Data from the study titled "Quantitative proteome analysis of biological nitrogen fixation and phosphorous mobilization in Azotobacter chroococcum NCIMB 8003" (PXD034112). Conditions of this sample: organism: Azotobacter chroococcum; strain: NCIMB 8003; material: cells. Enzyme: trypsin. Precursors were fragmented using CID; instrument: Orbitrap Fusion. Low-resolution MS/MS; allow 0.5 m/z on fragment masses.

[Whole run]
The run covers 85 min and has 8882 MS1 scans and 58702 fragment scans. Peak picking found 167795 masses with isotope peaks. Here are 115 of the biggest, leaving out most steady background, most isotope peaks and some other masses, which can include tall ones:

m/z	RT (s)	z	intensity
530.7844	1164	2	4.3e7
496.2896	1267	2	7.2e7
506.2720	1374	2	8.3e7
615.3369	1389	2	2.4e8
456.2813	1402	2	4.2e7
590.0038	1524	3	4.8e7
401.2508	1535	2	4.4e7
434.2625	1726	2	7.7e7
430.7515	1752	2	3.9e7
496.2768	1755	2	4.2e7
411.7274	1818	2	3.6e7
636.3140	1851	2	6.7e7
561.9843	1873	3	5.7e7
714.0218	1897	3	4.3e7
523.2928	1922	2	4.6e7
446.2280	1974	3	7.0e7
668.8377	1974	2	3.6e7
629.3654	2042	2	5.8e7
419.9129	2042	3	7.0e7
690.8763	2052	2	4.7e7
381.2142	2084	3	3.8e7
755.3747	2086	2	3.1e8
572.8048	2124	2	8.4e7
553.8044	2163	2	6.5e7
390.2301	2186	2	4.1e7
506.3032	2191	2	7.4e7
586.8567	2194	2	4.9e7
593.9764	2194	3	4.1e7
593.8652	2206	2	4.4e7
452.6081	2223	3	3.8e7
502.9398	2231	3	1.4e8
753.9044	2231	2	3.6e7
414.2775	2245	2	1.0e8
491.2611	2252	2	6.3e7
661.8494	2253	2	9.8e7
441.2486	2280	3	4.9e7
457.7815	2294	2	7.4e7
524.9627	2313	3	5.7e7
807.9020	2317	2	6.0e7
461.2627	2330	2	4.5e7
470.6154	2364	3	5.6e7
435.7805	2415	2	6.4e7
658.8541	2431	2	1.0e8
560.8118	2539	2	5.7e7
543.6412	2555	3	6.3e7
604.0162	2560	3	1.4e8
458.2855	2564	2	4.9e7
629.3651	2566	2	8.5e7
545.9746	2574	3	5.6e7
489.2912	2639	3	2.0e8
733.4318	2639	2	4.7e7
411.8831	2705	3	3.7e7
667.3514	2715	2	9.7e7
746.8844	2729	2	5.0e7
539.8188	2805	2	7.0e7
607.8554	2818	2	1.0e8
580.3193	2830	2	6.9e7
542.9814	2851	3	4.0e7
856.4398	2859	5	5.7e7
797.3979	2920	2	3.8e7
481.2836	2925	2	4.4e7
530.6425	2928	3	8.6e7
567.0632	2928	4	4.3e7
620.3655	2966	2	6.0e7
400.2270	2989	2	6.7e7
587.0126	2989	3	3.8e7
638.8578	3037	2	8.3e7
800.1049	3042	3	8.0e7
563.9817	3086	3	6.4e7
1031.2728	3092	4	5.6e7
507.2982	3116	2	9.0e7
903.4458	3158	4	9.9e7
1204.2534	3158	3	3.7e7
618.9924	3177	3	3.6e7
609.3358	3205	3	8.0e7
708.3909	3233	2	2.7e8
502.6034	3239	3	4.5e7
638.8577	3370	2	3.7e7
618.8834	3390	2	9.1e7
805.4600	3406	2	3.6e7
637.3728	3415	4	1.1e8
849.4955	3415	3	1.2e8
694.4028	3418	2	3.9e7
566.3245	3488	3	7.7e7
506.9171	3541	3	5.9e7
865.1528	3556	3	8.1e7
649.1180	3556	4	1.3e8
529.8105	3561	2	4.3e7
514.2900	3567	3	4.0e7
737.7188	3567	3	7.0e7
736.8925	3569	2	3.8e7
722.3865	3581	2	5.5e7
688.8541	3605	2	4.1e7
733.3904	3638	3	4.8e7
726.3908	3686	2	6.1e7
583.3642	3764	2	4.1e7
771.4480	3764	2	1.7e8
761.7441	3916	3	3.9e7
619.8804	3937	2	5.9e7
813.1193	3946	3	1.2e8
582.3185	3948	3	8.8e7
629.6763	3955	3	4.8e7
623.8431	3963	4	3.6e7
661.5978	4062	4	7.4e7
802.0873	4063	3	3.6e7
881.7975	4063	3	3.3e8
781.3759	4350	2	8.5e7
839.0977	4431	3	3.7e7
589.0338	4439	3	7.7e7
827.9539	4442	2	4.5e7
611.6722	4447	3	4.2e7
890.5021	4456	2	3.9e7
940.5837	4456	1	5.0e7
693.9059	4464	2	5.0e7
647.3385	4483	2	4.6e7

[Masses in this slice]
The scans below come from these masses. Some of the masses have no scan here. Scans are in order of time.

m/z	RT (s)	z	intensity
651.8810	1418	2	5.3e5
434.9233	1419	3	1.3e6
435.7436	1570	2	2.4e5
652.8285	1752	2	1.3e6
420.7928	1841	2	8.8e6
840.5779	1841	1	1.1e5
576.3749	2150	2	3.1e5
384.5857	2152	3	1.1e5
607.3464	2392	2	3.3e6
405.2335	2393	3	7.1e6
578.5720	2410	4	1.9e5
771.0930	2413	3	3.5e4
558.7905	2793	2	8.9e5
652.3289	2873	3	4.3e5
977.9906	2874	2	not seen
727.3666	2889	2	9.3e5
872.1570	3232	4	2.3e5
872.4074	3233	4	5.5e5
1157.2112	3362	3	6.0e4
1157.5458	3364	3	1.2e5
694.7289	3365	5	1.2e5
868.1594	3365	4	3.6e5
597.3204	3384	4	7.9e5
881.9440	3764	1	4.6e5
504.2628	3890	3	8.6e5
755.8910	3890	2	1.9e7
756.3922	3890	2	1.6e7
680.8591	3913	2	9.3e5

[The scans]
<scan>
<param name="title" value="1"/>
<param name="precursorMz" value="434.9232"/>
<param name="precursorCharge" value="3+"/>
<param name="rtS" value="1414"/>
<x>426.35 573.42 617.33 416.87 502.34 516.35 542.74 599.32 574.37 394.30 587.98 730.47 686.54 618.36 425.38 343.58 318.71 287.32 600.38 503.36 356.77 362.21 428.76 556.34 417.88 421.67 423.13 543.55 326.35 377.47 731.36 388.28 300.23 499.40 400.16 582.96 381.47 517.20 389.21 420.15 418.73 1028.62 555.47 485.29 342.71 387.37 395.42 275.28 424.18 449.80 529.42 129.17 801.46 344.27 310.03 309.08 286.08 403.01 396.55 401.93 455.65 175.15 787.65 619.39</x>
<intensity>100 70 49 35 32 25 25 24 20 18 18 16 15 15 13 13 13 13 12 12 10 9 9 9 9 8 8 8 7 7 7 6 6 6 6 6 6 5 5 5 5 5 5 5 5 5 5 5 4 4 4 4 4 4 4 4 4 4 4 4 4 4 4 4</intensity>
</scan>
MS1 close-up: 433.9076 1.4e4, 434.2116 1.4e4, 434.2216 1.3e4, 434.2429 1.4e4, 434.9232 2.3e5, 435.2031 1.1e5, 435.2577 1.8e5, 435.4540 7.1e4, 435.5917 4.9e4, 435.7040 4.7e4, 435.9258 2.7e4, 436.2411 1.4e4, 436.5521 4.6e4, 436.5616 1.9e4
Peptide: RTEETLANLKK, confident, 99%
Ion assignments: y2 275.28, y3 388.28, y4 502.34, y5 573.42, y5²⁺ 287.32, y6 686.54, y7 787.65, y7²⁺ 394.30, b3 387.37, b4 516.35, b5 617.33, b6 730.47, b7 801.46, b9 1028.62, b5-H2O 599.32, b6-H2O²⁺ 356.77, y4 13C 503.36, b4 13C 517.20, y5 13C 574.37, b5-H2O 13C 600.38, b5 13C 618.36, b6 13C 731.36

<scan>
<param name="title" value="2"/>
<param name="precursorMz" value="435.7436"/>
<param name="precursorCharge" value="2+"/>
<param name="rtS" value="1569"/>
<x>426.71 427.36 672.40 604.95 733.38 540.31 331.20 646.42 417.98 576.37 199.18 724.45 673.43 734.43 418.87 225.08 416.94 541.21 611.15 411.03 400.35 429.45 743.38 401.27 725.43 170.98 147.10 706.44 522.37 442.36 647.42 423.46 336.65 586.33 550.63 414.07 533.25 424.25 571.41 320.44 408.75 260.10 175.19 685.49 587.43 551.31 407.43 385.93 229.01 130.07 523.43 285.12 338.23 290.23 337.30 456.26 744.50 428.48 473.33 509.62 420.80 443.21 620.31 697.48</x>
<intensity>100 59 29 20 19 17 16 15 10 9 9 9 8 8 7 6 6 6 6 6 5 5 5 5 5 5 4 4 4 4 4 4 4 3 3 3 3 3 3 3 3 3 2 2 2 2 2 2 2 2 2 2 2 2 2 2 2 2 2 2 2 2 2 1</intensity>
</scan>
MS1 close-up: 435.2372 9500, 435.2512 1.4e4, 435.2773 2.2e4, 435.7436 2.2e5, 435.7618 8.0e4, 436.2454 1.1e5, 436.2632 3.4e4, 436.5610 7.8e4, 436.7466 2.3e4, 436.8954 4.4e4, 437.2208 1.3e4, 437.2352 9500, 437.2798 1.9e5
Peptide: HSLSDAIK, confident, 99%
Ion assignments: y1 147.10, y2 260.10, y3 331.20, y5 533.25, y6 646.42, y7 733.38, b2 225.08, b5 540.31, b6 611.15, b7 724.45, b7-H2O 706.44, p-H2O²⁺ 426.71, b5 13C 541.21, y6 13C 647.42, b7 13C 725.43, y7 13C 734.43

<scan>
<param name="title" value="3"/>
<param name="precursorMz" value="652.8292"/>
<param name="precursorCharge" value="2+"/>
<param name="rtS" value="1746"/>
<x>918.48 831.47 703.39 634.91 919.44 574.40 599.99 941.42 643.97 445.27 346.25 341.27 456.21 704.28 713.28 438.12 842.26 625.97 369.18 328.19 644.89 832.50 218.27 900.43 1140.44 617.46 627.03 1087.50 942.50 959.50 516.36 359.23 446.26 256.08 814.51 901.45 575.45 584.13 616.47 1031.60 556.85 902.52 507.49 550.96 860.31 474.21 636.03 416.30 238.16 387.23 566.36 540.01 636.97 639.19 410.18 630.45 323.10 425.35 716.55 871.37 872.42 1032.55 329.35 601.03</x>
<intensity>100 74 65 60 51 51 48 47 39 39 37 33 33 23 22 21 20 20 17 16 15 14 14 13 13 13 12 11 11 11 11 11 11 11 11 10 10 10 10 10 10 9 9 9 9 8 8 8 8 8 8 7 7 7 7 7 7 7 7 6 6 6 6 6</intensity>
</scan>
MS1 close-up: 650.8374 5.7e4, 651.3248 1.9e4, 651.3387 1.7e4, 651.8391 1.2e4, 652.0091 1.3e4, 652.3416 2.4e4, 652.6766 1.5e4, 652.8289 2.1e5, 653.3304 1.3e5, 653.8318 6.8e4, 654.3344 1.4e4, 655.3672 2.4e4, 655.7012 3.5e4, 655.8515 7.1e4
Peptide: EGSLSQEEVQAK, confident, 99%
Ion assignments: y2 218.27, y3 346.25, y4 445.27, y5 574.40, y6 703.39, y7 831.47, y7²⁺ 416.30, y8 918.48, y9 1031.60, y9²⁺ 516.36, b4 387.23, b5 474.21, b8 860.31, b9 959.50, b10 1087.50, y3-H2O 328.19, y8-H2O 900.43, b3-H2O 256.08, b4-H2O 369.18, b5-H2O 456.21, b7-H2O 713.28, b9-H2O 941.42, a4 359.23, p-H2O²⁺ 643.97, y5 13C 575.45, y6 13C 704.28, y7 13C 832.50, y8 13C 919.44, b9-H2O 13C 942.50, y9 13C 1032.55

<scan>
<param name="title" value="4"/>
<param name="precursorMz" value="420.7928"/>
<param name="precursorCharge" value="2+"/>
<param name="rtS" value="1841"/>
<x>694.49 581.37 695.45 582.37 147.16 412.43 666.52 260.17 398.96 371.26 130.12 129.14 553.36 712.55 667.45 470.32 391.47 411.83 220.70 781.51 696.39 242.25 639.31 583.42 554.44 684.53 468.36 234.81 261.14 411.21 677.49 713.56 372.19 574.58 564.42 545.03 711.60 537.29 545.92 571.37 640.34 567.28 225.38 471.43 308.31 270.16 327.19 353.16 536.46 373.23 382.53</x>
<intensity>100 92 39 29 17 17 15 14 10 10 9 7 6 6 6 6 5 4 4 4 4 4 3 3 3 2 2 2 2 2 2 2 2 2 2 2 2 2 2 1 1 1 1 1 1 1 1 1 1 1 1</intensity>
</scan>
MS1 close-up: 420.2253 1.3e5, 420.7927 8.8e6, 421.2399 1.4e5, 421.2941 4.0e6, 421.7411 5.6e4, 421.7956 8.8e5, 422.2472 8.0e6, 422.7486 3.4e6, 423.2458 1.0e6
Peptide: RLTPLIK, confident, 99%
Ion assignments: y1 147.16, y2 260.17, y4 470.32, y6 684.53, b3 371.26, b4 468.36, b5 581.37, b6 694.49, y1-NH3 130.12, a6 or y6-H2O 666.52, p-H2O²⁺ 411.83, b3 13C 372.19, y4 13C 471.43, b5 13C 582.37, b6 13C 695.45

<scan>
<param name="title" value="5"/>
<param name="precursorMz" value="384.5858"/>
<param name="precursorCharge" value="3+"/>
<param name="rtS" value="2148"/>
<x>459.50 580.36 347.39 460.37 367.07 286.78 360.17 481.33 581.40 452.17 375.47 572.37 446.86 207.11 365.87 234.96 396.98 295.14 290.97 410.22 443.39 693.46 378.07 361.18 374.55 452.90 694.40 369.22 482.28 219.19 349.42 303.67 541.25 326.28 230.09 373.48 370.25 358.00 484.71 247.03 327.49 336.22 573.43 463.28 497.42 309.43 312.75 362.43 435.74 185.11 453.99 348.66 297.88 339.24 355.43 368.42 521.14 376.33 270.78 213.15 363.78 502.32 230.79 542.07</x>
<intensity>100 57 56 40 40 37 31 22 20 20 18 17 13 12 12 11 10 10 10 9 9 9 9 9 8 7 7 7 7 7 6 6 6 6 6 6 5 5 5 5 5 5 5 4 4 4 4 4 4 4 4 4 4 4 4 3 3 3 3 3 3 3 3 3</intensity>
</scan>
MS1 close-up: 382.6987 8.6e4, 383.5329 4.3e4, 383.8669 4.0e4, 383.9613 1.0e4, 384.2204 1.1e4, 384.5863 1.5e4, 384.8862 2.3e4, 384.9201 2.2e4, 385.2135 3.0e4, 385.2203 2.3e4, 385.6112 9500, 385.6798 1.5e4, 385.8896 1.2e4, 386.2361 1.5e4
Peptide: KIAPAVLVNAR, confident, 99%
Ion assignments: y3 360.17, y5 572.37, y5²⁺ 286.78, y6²⁺ 336.22, b4 410.22, b5 481.33, b6 580.36, b6²⁺ 290.97, b7 693.46, b7²⁺ 347.39, b8²⁺ 396.98, b3-H2O 295.14, y3 13C 361.18, b5 13C 482.28, y5 13C 573.43, b6 13C 581.40

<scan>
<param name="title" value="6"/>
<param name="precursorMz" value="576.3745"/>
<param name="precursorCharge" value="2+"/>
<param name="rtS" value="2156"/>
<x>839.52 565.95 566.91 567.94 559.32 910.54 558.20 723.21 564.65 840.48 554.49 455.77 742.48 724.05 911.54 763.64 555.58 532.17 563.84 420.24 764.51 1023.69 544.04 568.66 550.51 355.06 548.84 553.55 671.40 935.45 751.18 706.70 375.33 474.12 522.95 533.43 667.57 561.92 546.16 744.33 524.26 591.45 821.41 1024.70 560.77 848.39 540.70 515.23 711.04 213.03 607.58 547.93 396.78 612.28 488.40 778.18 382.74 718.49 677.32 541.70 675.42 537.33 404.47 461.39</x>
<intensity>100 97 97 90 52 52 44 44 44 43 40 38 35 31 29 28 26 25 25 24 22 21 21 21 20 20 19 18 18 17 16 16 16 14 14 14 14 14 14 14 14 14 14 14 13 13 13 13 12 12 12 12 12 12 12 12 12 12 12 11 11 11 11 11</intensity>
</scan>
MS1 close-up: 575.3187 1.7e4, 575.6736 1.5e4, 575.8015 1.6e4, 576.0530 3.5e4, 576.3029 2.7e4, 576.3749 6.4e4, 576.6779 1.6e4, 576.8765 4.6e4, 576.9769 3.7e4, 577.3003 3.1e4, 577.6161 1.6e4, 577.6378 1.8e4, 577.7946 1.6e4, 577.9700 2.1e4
Peptide: KIAPAVLVNAR, confident, 98%
Ion assignments: y6 671.40, y7 742.48, y8 839.52, y8²⁺ 420.24, y9 910.54, y9²⁺ 455.77, y10 1023.69, b7-H2O 675.42, y8 13C 840.48, y9 13C 911.54, y10 13C 1024.70

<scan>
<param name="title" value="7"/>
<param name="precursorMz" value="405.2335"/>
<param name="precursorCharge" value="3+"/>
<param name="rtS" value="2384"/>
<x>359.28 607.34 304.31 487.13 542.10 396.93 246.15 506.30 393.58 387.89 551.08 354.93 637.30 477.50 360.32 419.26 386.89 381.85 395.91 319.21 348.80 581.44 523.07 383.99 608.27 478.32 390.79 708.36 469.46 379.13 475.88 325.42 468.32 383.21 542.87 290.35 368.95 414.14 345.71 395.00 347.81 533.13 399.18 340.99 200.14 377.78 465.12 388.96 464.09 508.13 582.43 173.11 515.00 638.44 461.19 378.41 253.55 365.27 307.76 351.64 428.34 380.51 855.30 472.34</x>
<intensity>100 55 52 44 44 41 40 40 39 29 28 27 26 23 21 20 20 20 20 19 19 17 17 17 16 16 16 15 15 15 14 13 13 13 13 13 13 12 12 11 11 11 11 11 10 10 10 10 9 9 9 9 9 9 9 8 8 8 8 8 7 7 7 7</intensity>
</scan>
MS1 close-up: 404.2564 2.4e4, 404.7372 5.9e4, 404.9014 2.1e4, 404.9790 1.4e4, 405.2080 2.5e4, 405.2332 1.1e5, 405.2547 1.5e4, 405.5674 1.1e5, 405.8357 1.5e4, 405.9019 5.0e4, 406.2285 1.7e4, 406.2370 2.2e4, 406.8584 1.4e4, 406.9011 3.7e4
Peptide: IQHVETFLAR, confident, 99%
Ion assignments: y2 246.15, y3 359.28, y4 506.30, y6²⁺ 368.95, y8²⁺ 487.13, y9²⁺ 551.08, b3 379.13, b6 708.36, b6²⁺ 354.93, b7 855.30, b7²⁺ 428.34, b8-H2O²⁺ 475.88, y5²⁺ or b5²⁺ 304.31, y5 or b5 607.34, y3 13C 360.32

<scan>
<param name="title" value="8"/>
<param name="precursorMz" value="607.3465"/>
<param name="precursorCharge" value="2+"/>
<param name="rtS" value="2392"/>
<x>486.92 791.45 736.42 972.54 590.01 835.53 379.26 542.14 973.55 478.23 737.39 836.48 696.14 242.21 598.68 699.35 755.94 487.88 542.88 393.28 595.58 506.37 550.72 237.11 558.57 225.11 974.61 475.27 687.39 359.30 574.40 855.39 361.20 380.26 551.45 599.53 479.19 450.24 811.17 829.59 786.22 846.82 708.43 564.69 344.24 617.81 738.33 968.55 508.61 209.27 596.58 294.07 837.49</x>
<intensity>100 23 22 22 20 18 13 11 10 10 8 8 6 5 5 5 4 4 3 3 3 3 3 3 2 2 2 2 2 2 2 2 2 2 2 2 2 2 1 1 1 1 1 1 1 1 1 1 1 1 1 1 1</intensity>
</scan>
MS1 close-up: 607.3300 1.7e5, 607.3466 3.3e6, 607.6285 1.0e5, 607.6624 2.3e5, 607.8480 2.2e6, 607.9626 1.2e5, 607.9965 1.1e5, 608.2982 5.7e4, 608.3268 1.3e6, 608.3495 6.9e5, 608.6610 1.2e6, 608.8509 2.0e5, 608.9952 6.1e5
The same neutral mass as scan 7, in a different charge state and at about the same time. Recurring here: scan 7's b3, y4 and y8²⁺.
Peptide: IQHVETFLAR, confident, 99%
Ion assignments: y4 506.37, y6 736.42, y7 835.53, y8 972.54, y8²⁺ 486.92, b2 242.21, b3 379.26, b4 478.23, b2-NH3 225.11, b3 13C 380.26, b4 13C 479.19, y6 13C 737.39, y7 13C 836.48, y8 13C 973.55

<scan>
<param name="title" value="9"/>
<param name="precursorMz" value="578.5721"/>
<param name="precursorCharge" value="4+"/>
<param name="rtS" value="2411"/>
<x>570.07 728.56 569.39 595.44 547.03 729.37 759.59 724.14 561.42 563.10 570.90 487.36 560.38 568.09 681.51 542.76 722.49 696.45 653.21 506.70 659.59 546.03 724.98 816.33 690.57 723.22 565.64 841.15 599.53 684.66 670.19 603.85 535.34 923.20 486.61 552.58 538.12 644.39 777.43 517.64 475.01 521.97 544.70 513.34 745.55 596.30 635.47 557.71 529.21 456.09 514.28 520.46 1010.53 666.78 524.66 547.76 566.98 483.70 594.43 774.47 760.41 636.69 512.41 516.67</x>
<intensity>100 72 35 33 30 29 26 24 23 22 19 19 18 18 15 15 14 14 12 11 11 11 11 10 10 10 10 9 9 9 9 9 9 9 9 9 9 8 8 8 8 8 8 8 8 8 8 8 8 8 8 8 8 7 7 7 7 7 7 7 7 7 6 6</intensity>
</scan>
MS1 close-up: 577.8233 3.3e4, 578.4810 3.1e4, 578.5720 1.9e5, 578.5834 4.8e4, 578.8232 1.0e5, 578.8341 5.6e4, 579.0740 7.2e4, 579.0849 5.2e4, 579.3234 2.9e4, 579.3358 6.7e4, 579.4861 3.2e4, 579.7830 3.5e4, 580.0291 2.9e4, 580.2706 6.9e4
Peptide: KPELAAAIAEKTDLTRDQANR, confident, 99%
Ion assignments: y10²⁺ 595.44, y11²⁺ 659.59, y12²⁺ 724.14, y20³⁺ 728.56, b7 681.51, b13²⁺ 670.19, y13²⁺ or y6 759.59

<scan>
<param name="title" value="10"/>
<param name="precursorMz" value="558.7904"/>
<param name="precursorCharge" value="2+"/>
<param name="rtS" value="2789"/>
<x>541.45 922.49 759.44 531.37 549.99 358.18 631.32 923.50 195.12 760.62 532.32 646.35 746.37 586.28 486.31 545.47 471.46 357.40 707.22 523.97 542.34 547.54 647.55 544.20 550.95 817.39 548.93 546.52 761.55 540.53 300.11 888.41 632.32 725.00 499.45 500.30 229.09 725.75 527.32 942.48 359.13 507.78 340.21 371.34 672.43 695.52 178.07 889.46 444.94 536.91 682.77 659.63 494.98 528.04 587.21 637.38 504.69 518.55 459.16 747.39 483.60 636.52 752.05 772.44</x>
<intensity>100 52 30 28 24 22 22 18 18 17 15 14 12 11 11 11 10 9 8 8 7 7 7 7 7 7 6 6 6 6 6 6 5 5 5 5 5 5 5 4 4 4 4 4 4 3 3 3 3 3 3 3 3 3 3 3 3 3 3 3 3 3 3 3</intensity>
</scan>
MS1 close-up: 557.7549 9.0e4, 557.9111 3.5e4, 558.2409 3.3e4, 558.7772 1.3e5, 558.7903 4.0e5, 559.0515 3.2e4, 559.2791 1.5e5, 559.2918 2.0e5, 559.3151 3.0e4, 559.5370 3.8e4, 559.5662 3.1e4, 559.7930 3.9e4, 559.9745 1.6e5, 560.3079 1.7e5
Peptide: GHYLDWAVR, confident, 99%
Ion assignments: y4 531.37, y5 646.35, y6 759.44, y7 922.49, b2 195.12, b3 358.18, b5 586.28, b6 772.44, b8 942.48, b3-H2O 340.21, p-H2O²⁺ 549.99, b3 13C 359.13, b5 13C 587.21, y5 13C 647.55, y6 13C 760.62, y7 13C 923.50

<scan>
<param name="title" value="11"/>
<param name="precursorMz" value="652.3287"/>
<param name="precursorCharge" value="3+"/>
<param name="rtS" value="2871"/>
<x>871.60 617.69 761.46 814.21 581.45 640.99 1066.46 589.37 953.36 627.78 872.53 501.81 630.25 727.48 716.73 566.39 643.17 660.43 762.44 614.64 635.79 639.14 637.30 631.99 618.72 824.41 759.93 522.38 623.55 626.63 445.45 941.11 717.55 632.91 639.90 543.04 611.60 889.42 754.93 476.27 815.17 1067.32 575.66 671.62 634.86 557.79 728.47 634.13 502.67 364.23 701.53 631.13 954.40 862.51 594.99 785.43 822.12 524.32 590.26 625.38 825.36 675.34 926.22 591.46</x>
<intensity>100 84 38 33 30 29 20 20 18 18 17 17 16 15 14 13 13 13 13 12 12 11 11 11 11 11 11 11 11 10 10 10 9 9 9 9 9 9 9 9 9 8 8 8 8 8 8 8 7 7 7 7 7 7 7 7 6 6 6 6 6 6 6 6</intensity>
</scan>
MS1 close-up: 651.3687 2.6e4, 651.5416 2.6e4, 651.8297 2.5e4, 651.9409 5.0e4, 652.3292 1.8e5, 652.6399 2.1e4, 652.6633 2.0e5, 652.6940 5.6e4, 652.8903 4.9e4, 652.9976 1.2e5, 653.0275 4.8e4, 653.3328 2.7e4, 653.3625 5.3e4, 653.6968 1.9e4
Peptide: NVDGHDADEIKTAIETAR, tentative, 50%; alternatively NVDGHDADEIKTALETAR, tentative, 50%
Ion assignments, taking the likeliest candidate: y4 476.27, y5 589.37, y6 660.43, y7 761.46, y8 889.42, y8²⁺ 445.45, y9²⁺ 501.81, y10²⁺ 566.39, y14²⁺ 785.43, y15²⁺ 814.21, y16²⁺ 871.60, y16³⁺ 581.45, b8 824.41, b9 953.36, b10 1066.46, y16-H2O²⁺ 862.51, y5 13C 590.26, y7 13C 762.44, b8 13C 825.36, b9 13C 954.40, b10 13C 1067.32

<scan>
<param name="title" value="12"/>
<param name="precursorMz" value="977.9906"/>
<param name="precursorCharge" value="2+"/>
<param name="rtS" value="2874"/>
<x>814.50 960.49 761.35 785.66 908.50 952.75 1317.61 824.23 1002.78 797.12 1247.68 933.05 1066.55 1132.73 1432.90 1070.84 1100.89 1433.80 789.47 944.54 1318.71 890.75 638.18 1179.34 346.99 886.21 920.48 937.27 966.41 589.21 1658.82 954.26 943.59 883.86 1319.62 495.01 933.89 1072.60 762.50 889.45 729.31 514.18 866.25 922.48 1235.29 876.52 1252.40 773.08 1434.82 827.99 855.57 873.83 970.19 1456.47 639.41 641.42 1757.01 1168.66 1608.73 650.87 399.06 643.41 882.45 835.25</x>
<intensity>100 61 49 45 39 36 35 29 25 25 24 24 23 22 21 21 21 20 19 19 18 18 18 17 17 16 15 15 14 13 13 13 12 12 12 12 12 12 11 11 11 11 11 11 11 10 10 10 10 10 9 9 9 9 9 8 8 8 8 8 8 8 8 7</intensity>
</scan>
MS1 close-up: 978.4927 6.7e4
Peptide: NVDGHDADEIKTAIETAR, tentative, 50%; alternatively NVDGHDADEIKTALETAR, tentative, 50%
Ion assignments, taking the likeliest candidate: y3 346.99, y5 589.21, y7 761.35, y8 889.45, y9 1002.78, y12 1317.61, y13 1432.90, y14²⁺ 785.66, b6 638.18, b8 824.23, b10 1066.55, b16²⁺ 855.57, y6-NH3 643.41, y7 13C 762.50, y12 13C 1318.71, y13 13C 1433.80

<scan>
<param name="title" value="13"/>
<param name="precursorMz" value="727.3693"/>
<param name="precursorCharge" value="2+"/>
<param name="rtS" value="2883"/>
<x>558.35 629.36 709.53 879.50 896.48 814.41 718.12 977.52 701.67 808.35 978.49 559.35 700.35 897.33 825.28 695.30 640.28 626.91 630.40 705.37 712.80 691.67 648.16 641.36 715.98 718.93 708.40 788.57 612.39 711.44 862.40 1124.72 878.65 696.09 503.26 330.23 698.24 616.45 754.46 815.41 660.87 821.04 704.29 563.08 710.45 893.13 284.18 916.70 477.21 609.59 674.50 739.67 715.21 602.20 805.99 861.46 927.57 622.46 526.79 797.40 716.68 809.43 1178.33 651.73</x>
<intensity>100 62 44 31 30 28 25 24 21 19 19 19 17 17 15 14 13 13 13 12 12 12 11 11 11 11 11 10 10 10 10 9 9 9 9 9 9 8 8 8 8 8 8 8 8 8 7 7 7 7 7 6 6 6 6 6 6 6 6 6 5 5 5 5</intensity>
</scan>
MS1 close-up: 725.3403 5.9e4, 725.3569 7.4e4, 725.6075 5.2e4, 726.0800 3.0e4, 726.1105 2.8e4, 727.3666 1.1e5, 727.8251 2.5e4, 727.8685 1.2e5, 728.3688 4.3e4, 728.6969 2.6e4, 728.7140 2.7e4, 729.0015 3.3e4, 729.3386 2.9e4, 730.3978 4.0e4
Peptide: SELFYNAAPNATR, confident, 99%
Ion assignments: y5 558.35, y6 629.36, y7 700.35, y8 814.41, y9 977.52, b4 477.21, b5 640.28, b6 754.46, b7 825.28, b8 896.48, b7-NH3 808.35, b3 or y3-NH3 330.23, a5 or y6-NH3 612.39, y5 13C 559.35, y6 13C 630.40, b7-NH3 13C 809.43, y8 13C 815.41, b8 13C 897.33, y9 13C 978.49

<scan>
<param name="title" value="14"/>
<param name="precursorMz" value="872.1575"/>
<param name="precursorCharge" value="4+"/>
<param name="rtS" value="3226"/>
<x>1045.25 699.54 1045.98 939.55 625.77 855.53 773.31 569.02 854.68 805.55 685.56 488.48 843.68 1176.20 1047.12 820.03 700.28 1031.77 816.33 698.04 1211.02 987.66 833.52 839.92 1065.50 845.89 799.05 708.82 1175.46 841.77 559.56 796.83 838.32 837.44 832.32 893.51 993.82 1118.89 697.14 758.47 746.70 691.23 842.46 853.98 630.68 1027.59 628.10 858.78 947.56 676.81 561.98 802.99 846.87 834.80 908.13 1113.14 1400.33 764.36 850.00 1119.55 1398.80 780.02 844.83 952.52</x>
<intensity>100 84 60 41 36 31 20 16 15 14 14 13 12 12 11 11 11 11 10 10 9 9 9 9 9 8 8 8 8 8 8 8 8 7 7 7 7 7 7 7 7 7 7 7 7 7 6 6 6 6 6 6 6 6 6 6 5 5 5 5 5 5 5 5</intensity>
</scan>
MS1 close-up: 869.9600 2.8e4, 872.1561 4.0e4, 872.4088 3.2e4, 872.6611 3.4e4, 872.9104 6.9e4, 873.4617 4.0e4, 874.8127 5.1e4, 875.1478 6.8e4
Peptide: TVHHM[+15.9949]QDEAANFPDPADRASQEEEFSLELR, fairly confident, 90%
Ion assignments: y6 764.36, y7 893.51, y18²⁺ 1045.25, y20²⁺ 1175.46, y21²⁺ 1211.02, b9 1065.50, b10²⁺ 569.02, b11²⁺ 625.77, b12²⁺ 699.54, b14²⁺ 805.55, b15²⁺ 853.98, y17-H2O²⁺ 987.66, b10-NH3 1119.55

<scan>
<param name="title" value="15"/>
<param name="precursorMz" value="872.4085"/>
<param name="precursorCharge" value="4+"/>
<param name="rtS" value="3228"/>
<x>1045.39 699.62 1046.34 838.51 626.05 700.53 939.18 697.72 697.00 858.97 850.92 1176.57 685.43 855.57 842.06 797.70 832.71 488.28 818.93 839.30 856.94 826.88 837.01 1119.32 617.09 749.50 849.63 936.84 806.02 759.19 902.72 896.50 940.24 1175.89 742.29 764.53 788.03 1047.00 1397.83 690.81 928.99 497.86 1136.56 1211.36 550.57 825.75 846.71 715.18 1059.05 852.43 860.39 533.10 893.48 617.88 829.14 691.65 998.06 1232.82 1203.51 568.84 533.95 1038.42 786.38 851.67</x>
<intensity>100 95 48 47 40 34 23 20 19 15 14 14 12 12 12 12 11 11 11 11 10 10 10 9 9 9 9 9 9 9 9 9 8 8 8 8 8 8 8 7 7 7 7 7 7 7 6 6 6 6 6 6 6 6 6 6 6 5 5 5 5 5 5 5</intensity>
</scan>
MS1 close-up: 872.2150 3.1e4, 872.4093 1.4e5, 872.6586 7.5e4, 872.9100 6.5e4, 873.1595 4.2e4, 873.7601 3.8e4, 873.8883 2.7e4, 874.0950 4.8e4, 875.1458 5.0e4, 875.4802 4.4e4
Peptide: TVHHM[+15.9949]QDEAANFPDPADRASQEEEFSLELR with an M+1 precursor, leaning, 65%; alternatively TVHHM[+15.9949]QDEAANFPDPADRASQ[+0.9840]EEEFSLELR, doubtful, 15%; alternatively TVHHM[+15.9949]QDEAAN[+0.9840]FPDPADRASQEEEFSLELR, doubtful, 5%
Ion assignments, taking the likeliest candidate: y6 764.53, y7 893.48, y13²⁺ 797.70, y16²⁺ 939.18, y18²⁺ 1045.39, y20²⁺ 1175.89, y21²⁺ 1211.36, b8²⁺ 497.86, b10 1136.56, b10²⁺ 568.84, b11²⁺ 626.05, b12²⁺ 699.62, b22²⁺ 1232.82

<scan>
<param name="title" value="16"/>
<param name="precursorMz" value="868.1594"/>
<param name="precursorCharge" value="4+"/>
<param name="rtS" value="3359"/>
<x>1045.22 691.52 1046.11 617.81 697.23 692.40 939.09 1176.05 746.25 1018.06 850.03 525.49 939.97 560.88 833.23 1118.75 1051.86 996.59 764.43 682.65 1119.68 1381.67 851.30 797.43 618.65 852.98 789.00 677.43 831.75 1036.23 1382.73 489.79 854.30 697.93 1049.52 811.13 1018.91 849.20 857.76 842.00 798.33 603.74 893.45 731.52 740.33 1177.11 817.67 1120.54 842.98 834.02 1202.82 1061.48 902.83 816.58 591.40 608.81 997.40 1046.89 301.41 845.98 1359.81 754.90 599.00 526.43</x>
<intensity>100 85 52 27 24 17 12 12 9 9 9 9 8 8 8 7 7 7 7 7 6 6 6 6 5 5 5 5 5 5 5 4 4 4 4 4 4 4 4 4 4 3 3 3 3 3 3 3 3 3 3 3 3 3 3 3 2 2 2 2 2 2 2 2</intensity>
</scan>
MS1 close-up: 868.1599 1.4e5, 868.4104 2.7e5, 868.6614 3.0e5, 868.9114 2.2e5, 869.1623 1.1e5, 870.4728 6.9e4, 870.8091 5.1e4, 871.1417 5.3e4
Against scan 14, this peptide measures about 15.99 Da lighter. Recurring here: scan 14's y6, y7 and y18²⁺. Shifted by that mass, divided by the ion's charge: that scan's b9 to 1049.52, b10²⁺ to 560.88, b11²⁺ to 617.81, b12²⁺ to 691.52.
Peptide: TVHHMQDEAANFPDPADRASQEEEFSLELR, confident, 99%
Ion assignments: y6 764.43, y7 893.45, y17²⁺ 996.59, y18²⁺ 1045.22, y18³⁺ 697.23, y19²⁺ 1118.75, y19³⁺ 746.25, b8²⁺ 489.79, b9 1049.52, b9²⁺ 525.49, b10²⁺ 560.88, b11²⁺ 617.81, b12 1381.67, b12²⁺ 691.52, b17²⁺ or y16²⁺ 939.09, b12 13C 1382.73

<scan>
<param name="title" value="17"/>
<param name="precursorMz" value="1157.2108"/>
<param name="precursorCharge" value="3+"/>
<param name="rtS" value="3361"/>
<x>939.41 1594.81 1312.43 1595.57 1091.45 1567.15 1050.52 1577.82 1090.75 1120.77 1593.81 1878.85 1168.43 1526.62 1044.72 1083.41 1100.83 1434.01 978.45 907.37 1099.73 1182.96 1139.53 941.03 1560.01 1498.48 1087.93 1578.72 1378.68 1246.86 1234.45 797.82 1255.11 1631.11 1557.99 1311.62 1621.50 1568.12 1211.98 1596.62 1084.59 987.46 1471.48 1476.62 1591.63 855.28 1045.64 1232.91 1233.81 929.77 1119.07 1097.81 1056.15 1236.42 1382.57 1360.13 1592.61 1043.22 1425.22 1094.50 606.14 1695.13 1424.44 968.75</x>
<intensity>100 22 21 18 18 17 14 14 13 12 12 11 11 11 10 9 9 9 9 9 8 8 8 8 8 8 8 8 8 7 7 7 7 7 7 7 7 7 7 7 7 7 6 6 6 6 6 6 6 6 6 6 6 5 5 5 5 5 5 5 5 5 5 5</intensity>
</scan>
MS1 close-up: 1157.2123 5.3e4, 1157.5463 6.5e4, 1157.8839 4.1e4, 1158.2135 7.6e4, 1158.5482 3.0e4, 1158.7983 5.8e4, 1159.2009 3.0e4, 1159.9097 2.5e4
Peptide: TVHHMQDEAANFPDPADRASQEEEFSLELR, fairly confident, 90%
Ion assignments: y22²⁺ 1246.86, y26²⁺ 1498.48, y27²⁺ 1567.15, y28³⁺ 1090.75, b8 978.45, b10 1120.77, b11 1234.45, y13 or b14 1593.81

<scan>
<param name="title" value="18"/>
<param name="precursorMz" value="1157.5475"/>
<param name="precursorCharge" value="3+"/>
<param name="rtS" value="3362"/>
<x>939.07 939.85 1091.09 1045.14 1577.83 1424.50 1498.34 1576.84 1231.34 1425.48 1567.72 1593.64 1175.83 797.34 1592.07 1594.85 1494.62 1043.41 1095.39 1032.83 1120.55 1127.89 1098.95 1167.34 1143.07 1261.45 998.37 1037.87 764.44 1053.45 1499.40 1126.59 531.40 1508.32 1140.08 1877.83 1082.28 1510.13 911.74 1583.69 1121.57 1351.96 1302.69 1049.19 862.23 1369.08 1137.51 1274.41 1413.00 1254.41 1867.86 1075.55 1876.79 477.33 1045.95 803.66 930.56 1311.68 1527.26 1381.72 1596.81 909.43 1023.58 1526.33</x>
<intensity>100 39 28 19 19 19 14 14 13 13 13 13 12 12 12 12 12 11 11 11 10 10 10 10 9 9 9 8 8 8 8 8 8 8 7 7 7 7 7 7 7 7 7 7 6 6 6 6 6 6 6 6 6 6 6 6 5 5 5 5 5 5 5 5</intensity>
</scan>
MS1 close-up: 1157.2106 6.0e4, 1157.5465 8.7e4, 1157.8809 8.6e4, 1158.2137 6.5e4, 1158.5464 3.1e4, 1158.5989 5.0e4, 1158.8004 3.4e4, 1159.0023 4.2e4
Peptide: TVHHMQDEAANFPDPADRASQEEEFSLELR with an M+1 precursor, leaning, 80%; alternatively TVHHMQDEAAN[+0.9840]FPDPADRASQEEEFSLELR, doubtful, 5%
Ion assignments, taking the likeliest candidate: y6 764.44, y18²⁺ 1045.14, y20²⁺ 1175.83, y26²⁺ 1498.34, b10 1120.55, b12 1381.72, b27²⁺ 1527.26, b28²⁺ 1592.07, y10-H2O 1261.45, b19-H2O²⁺ 1043.41, b14²⁺ or y13²⁺ 797.34, y16²⁺ or b17²⁺ 939.07, y13-NH3 or b14-NH3 1576.84, b14 or y13 1593.64, b10 13C 1121.57

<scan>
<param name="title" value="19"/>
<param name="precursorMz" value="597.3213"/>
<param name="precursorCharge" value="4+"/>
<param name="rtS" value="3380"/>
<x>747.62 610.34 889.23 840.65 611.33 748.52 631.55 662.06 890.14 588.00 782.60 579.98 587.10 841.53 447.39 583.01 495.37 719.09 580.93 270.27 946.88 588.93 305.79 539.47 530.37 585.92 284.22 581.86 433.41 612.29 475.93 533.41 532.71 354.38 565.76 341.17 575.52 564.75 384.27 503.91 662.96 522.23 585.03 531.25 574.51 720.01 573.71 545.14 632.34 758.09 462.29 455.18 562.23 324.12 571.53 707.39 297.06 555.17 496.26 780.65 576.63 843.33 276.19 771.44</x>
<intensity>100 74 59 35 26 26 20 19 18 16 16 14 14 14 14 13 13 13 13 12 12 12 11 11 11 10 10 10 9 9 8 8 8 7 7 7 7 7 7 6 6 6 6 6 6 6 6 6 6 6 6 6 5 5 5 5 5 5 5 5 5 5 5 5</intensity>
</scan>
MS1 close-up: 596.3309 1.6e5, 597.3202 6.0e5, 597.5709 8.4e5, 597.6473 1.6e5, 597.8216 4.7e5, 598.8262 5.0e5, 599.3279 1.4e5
Peptide: RLPQDPWGNPYQYLQPGTKK, confident, 99%
Ion assignments: y4 433.41, y5 530.37, y7 771.44, y11²⁺ 662.06, y12²⁺ 719.09, y13²⁺ 747.62, y14²⁺ 840.65, y15²⁺ 889.23, y16²⁺ 946.88, y16³⁺ 631.55, b2 270.27, b4 495.37, b5 610.34, b5²⁺ 305.79, b6 707.39, b7²⁺ 447.39, b8²⁺ 475.93, b9²⁺ 532.71, b4 13C 496.26, b5 13C 611.33

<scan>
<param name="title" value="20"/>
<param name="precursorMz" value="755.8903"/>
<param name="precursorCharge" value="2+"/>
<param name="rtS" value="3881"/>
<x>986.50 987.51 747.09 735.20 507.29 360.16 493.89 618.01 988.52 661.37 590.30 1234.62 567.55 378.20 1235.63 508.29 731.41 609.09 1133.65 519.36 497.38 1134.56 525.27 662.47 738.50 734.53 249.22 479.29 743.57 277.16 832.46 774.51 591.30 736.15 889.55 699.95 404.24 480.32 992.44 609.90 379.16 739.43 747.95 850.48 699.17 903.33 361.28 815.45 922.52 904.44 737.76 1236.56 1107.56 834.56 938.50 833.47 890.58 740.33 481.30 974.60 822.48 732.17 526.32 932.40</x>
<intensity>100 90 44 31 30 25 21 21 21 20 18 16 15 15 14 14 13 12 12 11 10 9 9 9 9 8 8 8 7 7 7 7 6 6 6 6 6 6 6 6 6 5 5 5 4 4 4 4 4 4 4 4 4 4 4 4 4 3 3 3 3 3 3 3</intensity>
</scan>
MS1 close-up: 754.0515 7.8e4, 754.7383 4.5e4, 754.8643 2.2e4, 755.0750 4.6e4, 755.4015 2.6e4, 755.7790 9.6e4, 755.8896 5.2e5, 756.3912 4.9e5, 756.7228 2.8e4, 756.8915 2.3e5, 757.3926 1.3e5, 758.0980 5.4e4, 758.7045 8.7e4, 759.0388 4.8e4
Peptide: LYTFPDLAADTQR, confident, 99%
Ion assignments: y3 404.24, y4 519.36, y5 590.30, y6 661.37, y7 774.51, y8 889.55, y9 986.50, y9²⁺ 493.89, y10 1133.65, y10²⁺ 567.55, y11 1234.62, y11²⁺ 618.01, b2 277.16, b3 378.20, b4 525.27, b7 850.48, b9 992.44, b10 1107.56, b3-H2O 360.16, b4-H2O 507.29, b7-H2O 832.46, b9-H2O 974.60, a2 249.22, a4 497.38, a7 822.48, p-H2O²⁺ 747.09, b3-H2O 13C 361.28, b3 13C 379.16, b4 13C 526.32, y5 13C 591.30, y6 13C 662.47, b7-H2O 13C 833.47, y8 13C 890.58, y10 13C 1134.56, y11 13C 1235.63

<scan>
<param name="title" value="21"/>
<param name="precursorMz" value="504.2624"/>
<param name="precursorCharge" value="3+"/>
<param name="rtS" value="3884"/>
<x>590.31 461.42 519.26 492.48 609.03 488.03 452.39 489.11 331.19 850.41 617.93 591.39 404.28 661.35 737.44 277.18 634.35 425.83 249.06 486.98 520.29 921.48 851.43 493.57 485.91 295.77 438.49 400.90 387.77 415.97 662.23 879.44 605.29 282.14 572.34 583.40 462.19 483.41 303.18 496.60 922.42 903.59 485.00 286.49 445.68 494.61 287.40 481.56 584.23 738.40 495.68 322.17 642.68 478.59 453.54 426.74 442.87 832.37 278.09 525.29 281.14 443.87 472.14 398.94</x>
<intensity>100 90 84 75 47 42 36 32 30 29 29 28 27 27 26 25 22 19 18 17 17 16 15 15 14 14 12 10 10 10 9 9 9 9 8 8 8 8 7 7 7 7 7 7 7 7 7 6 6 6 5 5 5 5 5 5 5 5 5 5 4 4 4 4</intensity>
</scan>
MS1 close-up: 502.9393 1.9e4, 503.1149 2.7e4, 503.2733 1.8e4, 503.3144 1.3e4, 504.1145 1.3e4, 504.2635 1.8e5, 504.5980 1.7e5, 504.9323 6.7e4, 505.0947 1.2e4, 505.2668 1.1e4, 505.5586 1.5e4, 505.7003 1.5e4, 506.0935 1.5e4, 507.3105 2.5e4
Same neutral mass as scan 20, at another charge and at about the same time. Shared peaks include that scan's b2, b4, b7, y3, y4, y5, y6 and y11²⁺.
Peptide: LYTFPDLAADTQR, confident, 99%
Ion assignments: y2 303.18, y3 404.28, y4 519.26, y5 590.31, y5²⁺ 295.77, y6 661.35, y6²⁺ 331.19, y7²⁺ 387.77, y11²⁺ 617.93, b2 277.18, b4 525.29, b6 737.44, b7 850.41, b7²⁺ 425.83, b8 921.48, b8²⁺ 461.42, y5-H2O 572.34, b8-H2O²⁺ 452.39, b9-H2O²⁺ 488.03, b11²⁺ or b5-NH3 605.29, y4 13C 520.29, y5 13C 591.39, y6 13C 662.23, b6 13C 738.40, b7 13C 851.43, b8 13C 922.42

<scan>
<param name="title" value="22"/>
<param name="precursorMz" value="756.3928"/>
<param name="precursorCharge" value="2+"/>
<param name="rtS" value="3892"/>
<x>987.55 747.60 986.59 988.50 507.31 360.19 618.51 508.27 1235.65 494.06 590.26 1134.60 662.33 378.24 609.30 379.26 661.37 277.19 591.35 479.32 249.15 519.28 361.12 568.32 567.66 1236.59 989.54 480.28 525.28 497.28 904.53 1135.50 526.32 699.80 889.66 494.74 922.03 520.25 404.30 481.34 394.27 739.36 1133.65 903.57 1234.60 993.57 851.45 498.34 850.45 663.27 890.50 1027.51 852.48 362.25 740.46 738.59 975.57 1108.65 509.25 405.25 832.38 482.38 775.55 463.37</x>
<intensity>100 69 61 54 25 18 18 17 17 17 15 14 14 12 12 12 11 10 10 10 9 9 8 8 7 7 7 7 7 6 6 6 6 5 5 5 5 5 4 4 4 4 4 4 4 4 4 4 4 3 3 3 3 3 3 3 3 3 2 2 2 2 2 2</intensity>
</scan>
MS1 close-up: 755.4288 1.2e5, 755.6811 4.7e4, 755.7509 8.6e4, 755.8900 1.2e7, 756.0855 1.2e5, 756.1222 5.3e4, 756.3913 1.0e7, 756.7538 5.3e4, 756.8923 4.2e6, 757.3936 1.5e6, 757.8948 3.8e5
Peptide: LYTFPDLAADTQR with an M+1 precursor, tentative, 50%; alternatively LYTFPDLAADTQ[+0.9840]R, tentative, 45%
Ion assignments, taking the likeliest candidate: y3 404.30, y4 519.28, y5 590.26, y6 661.37, y9 986.59, y9²⁺ 494.06, y10 1133.65, y11 1234.60, b2 277.19, b3 378.24, b4 525.28, b7 850.45, b3-H2O 360.19, b4-H2O 507.31, b7-H2O 832.38, b8-H2O 903.57, a2 249.15, a4 497.28

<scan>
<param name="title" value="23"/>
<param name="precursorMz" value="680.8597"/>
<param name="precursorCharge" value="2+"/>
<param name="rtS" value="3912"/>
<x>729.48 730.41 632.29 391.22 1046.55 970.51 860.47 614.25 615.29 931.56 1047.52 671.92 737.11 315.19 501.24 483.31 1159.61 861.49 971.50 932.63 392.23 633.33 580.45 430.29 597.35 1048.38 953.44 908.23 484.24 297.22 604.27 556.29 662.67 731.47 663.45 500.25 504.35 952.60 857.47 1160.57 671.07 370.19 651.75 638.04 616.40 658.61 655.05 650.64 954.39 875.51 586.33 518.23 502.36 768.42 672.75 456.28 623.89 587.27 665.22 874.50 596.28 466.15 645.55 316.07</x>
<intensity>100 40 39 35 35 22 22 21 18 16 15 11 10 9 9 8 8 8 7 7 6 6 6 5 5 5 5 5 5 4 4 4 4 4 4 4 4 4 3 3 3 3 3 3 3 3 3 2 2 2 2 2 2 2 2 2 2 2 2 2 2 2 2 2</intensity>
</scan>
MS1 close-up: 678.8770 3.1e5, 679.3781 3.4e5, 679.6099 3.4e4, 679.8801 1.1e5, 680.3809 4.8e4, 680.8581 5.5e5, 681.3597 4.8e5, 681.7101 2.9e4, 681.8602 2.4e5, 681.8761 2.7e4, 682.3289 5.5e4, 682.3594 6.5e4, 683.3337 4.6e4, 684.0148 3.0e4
Peptide: NSIDAMPQLPFK, confident, 99%
Ion assignments: y3 391.22, y4 504.35, y6 729.48, y7 860.47, y8 931.56, y9 1046.55, y10 1159.61, y11²⁺ 623.89, b3 315.19, b4 430.29, b5 501.24, b6 632.29, b8 857.47, b9 970.51, b3-H2O 297.22, b5-H2O 483.31, b6-H2O 614.25, b9-NH3 953.44, a6 604.27, p-H2O²⁺ 671.92, y3 13C 392.23, b5 13C 502.36, b6 13C 633.33, y6 13C 730.41, y7 13C 861.49, y8 13C 932.63, b9-NH3 13C 954.39, b9 13C 971.50, y9 13C 1047.52, y10 13C 1160.57

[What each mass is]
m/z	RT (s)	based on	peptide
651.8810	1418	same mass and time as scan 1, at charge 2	RTEETLANLKK
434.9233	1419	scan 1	RTEETLANLKK
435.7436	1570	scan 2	HSLSDAIK
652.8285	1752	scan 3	EGSLSQEEVQAK
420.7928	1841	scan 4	RLTPLIK
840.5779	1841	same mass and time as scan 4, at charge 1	RLTPLIK
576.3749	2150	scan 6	KIAPAVLVNAR
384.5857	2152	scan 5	KIAPAVLVNAR
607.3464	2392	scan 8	IQHVETFLAR
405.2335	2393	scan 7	IQHVETFLAR
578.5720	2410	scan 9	KPELAAAIAEKTDLTRDQANR
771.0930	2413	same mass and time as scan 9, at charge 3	KPELAAAIAEKTDLTRDQANR
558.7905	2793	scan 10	GHYLDWAVR
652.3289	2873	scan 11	NVDGHDADEIKTAIETAR (I or L uncertain)
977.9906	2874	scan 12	NVDGHDADEIKTAIETAR (I or L uncertain)
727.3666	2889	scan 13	SELFYNAAPNATR
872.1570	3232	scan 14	TVHHM[+15.9949]QDEAANFPDPADRASQEEEFSLELR
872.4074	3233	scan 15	TVHHM[+15.9949]QDEAANFPDPADRASQEEEFSLELR with an M+1 precursor (uncertain)
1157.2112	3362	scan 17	TVHHMQDEAANFPDPADRASQEEEFSLELR
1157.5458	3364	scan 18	TVHHMQDEAANFPDPADRASQEEEFSLELR with an M+1 precursor (uncertain)
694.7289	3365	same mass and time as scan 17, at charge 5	TVHHMQDEAANFPDPADRASQEEEFSLELR
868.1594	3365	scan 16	TVHHMQDEAANFPDPADRASQEEEFSLELR
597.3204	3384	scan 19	RLPQDPWGNPYQYLQPGTKK
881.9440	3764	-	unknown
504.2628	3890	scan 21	LYTFPDLAADTQR
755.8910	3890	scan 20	LYTFPDLAADTQR
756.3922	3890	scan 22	LYTFPDLAADTQR with an M+1 precursor (uncertain)
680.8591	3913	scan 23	NSIDAMPQLPFK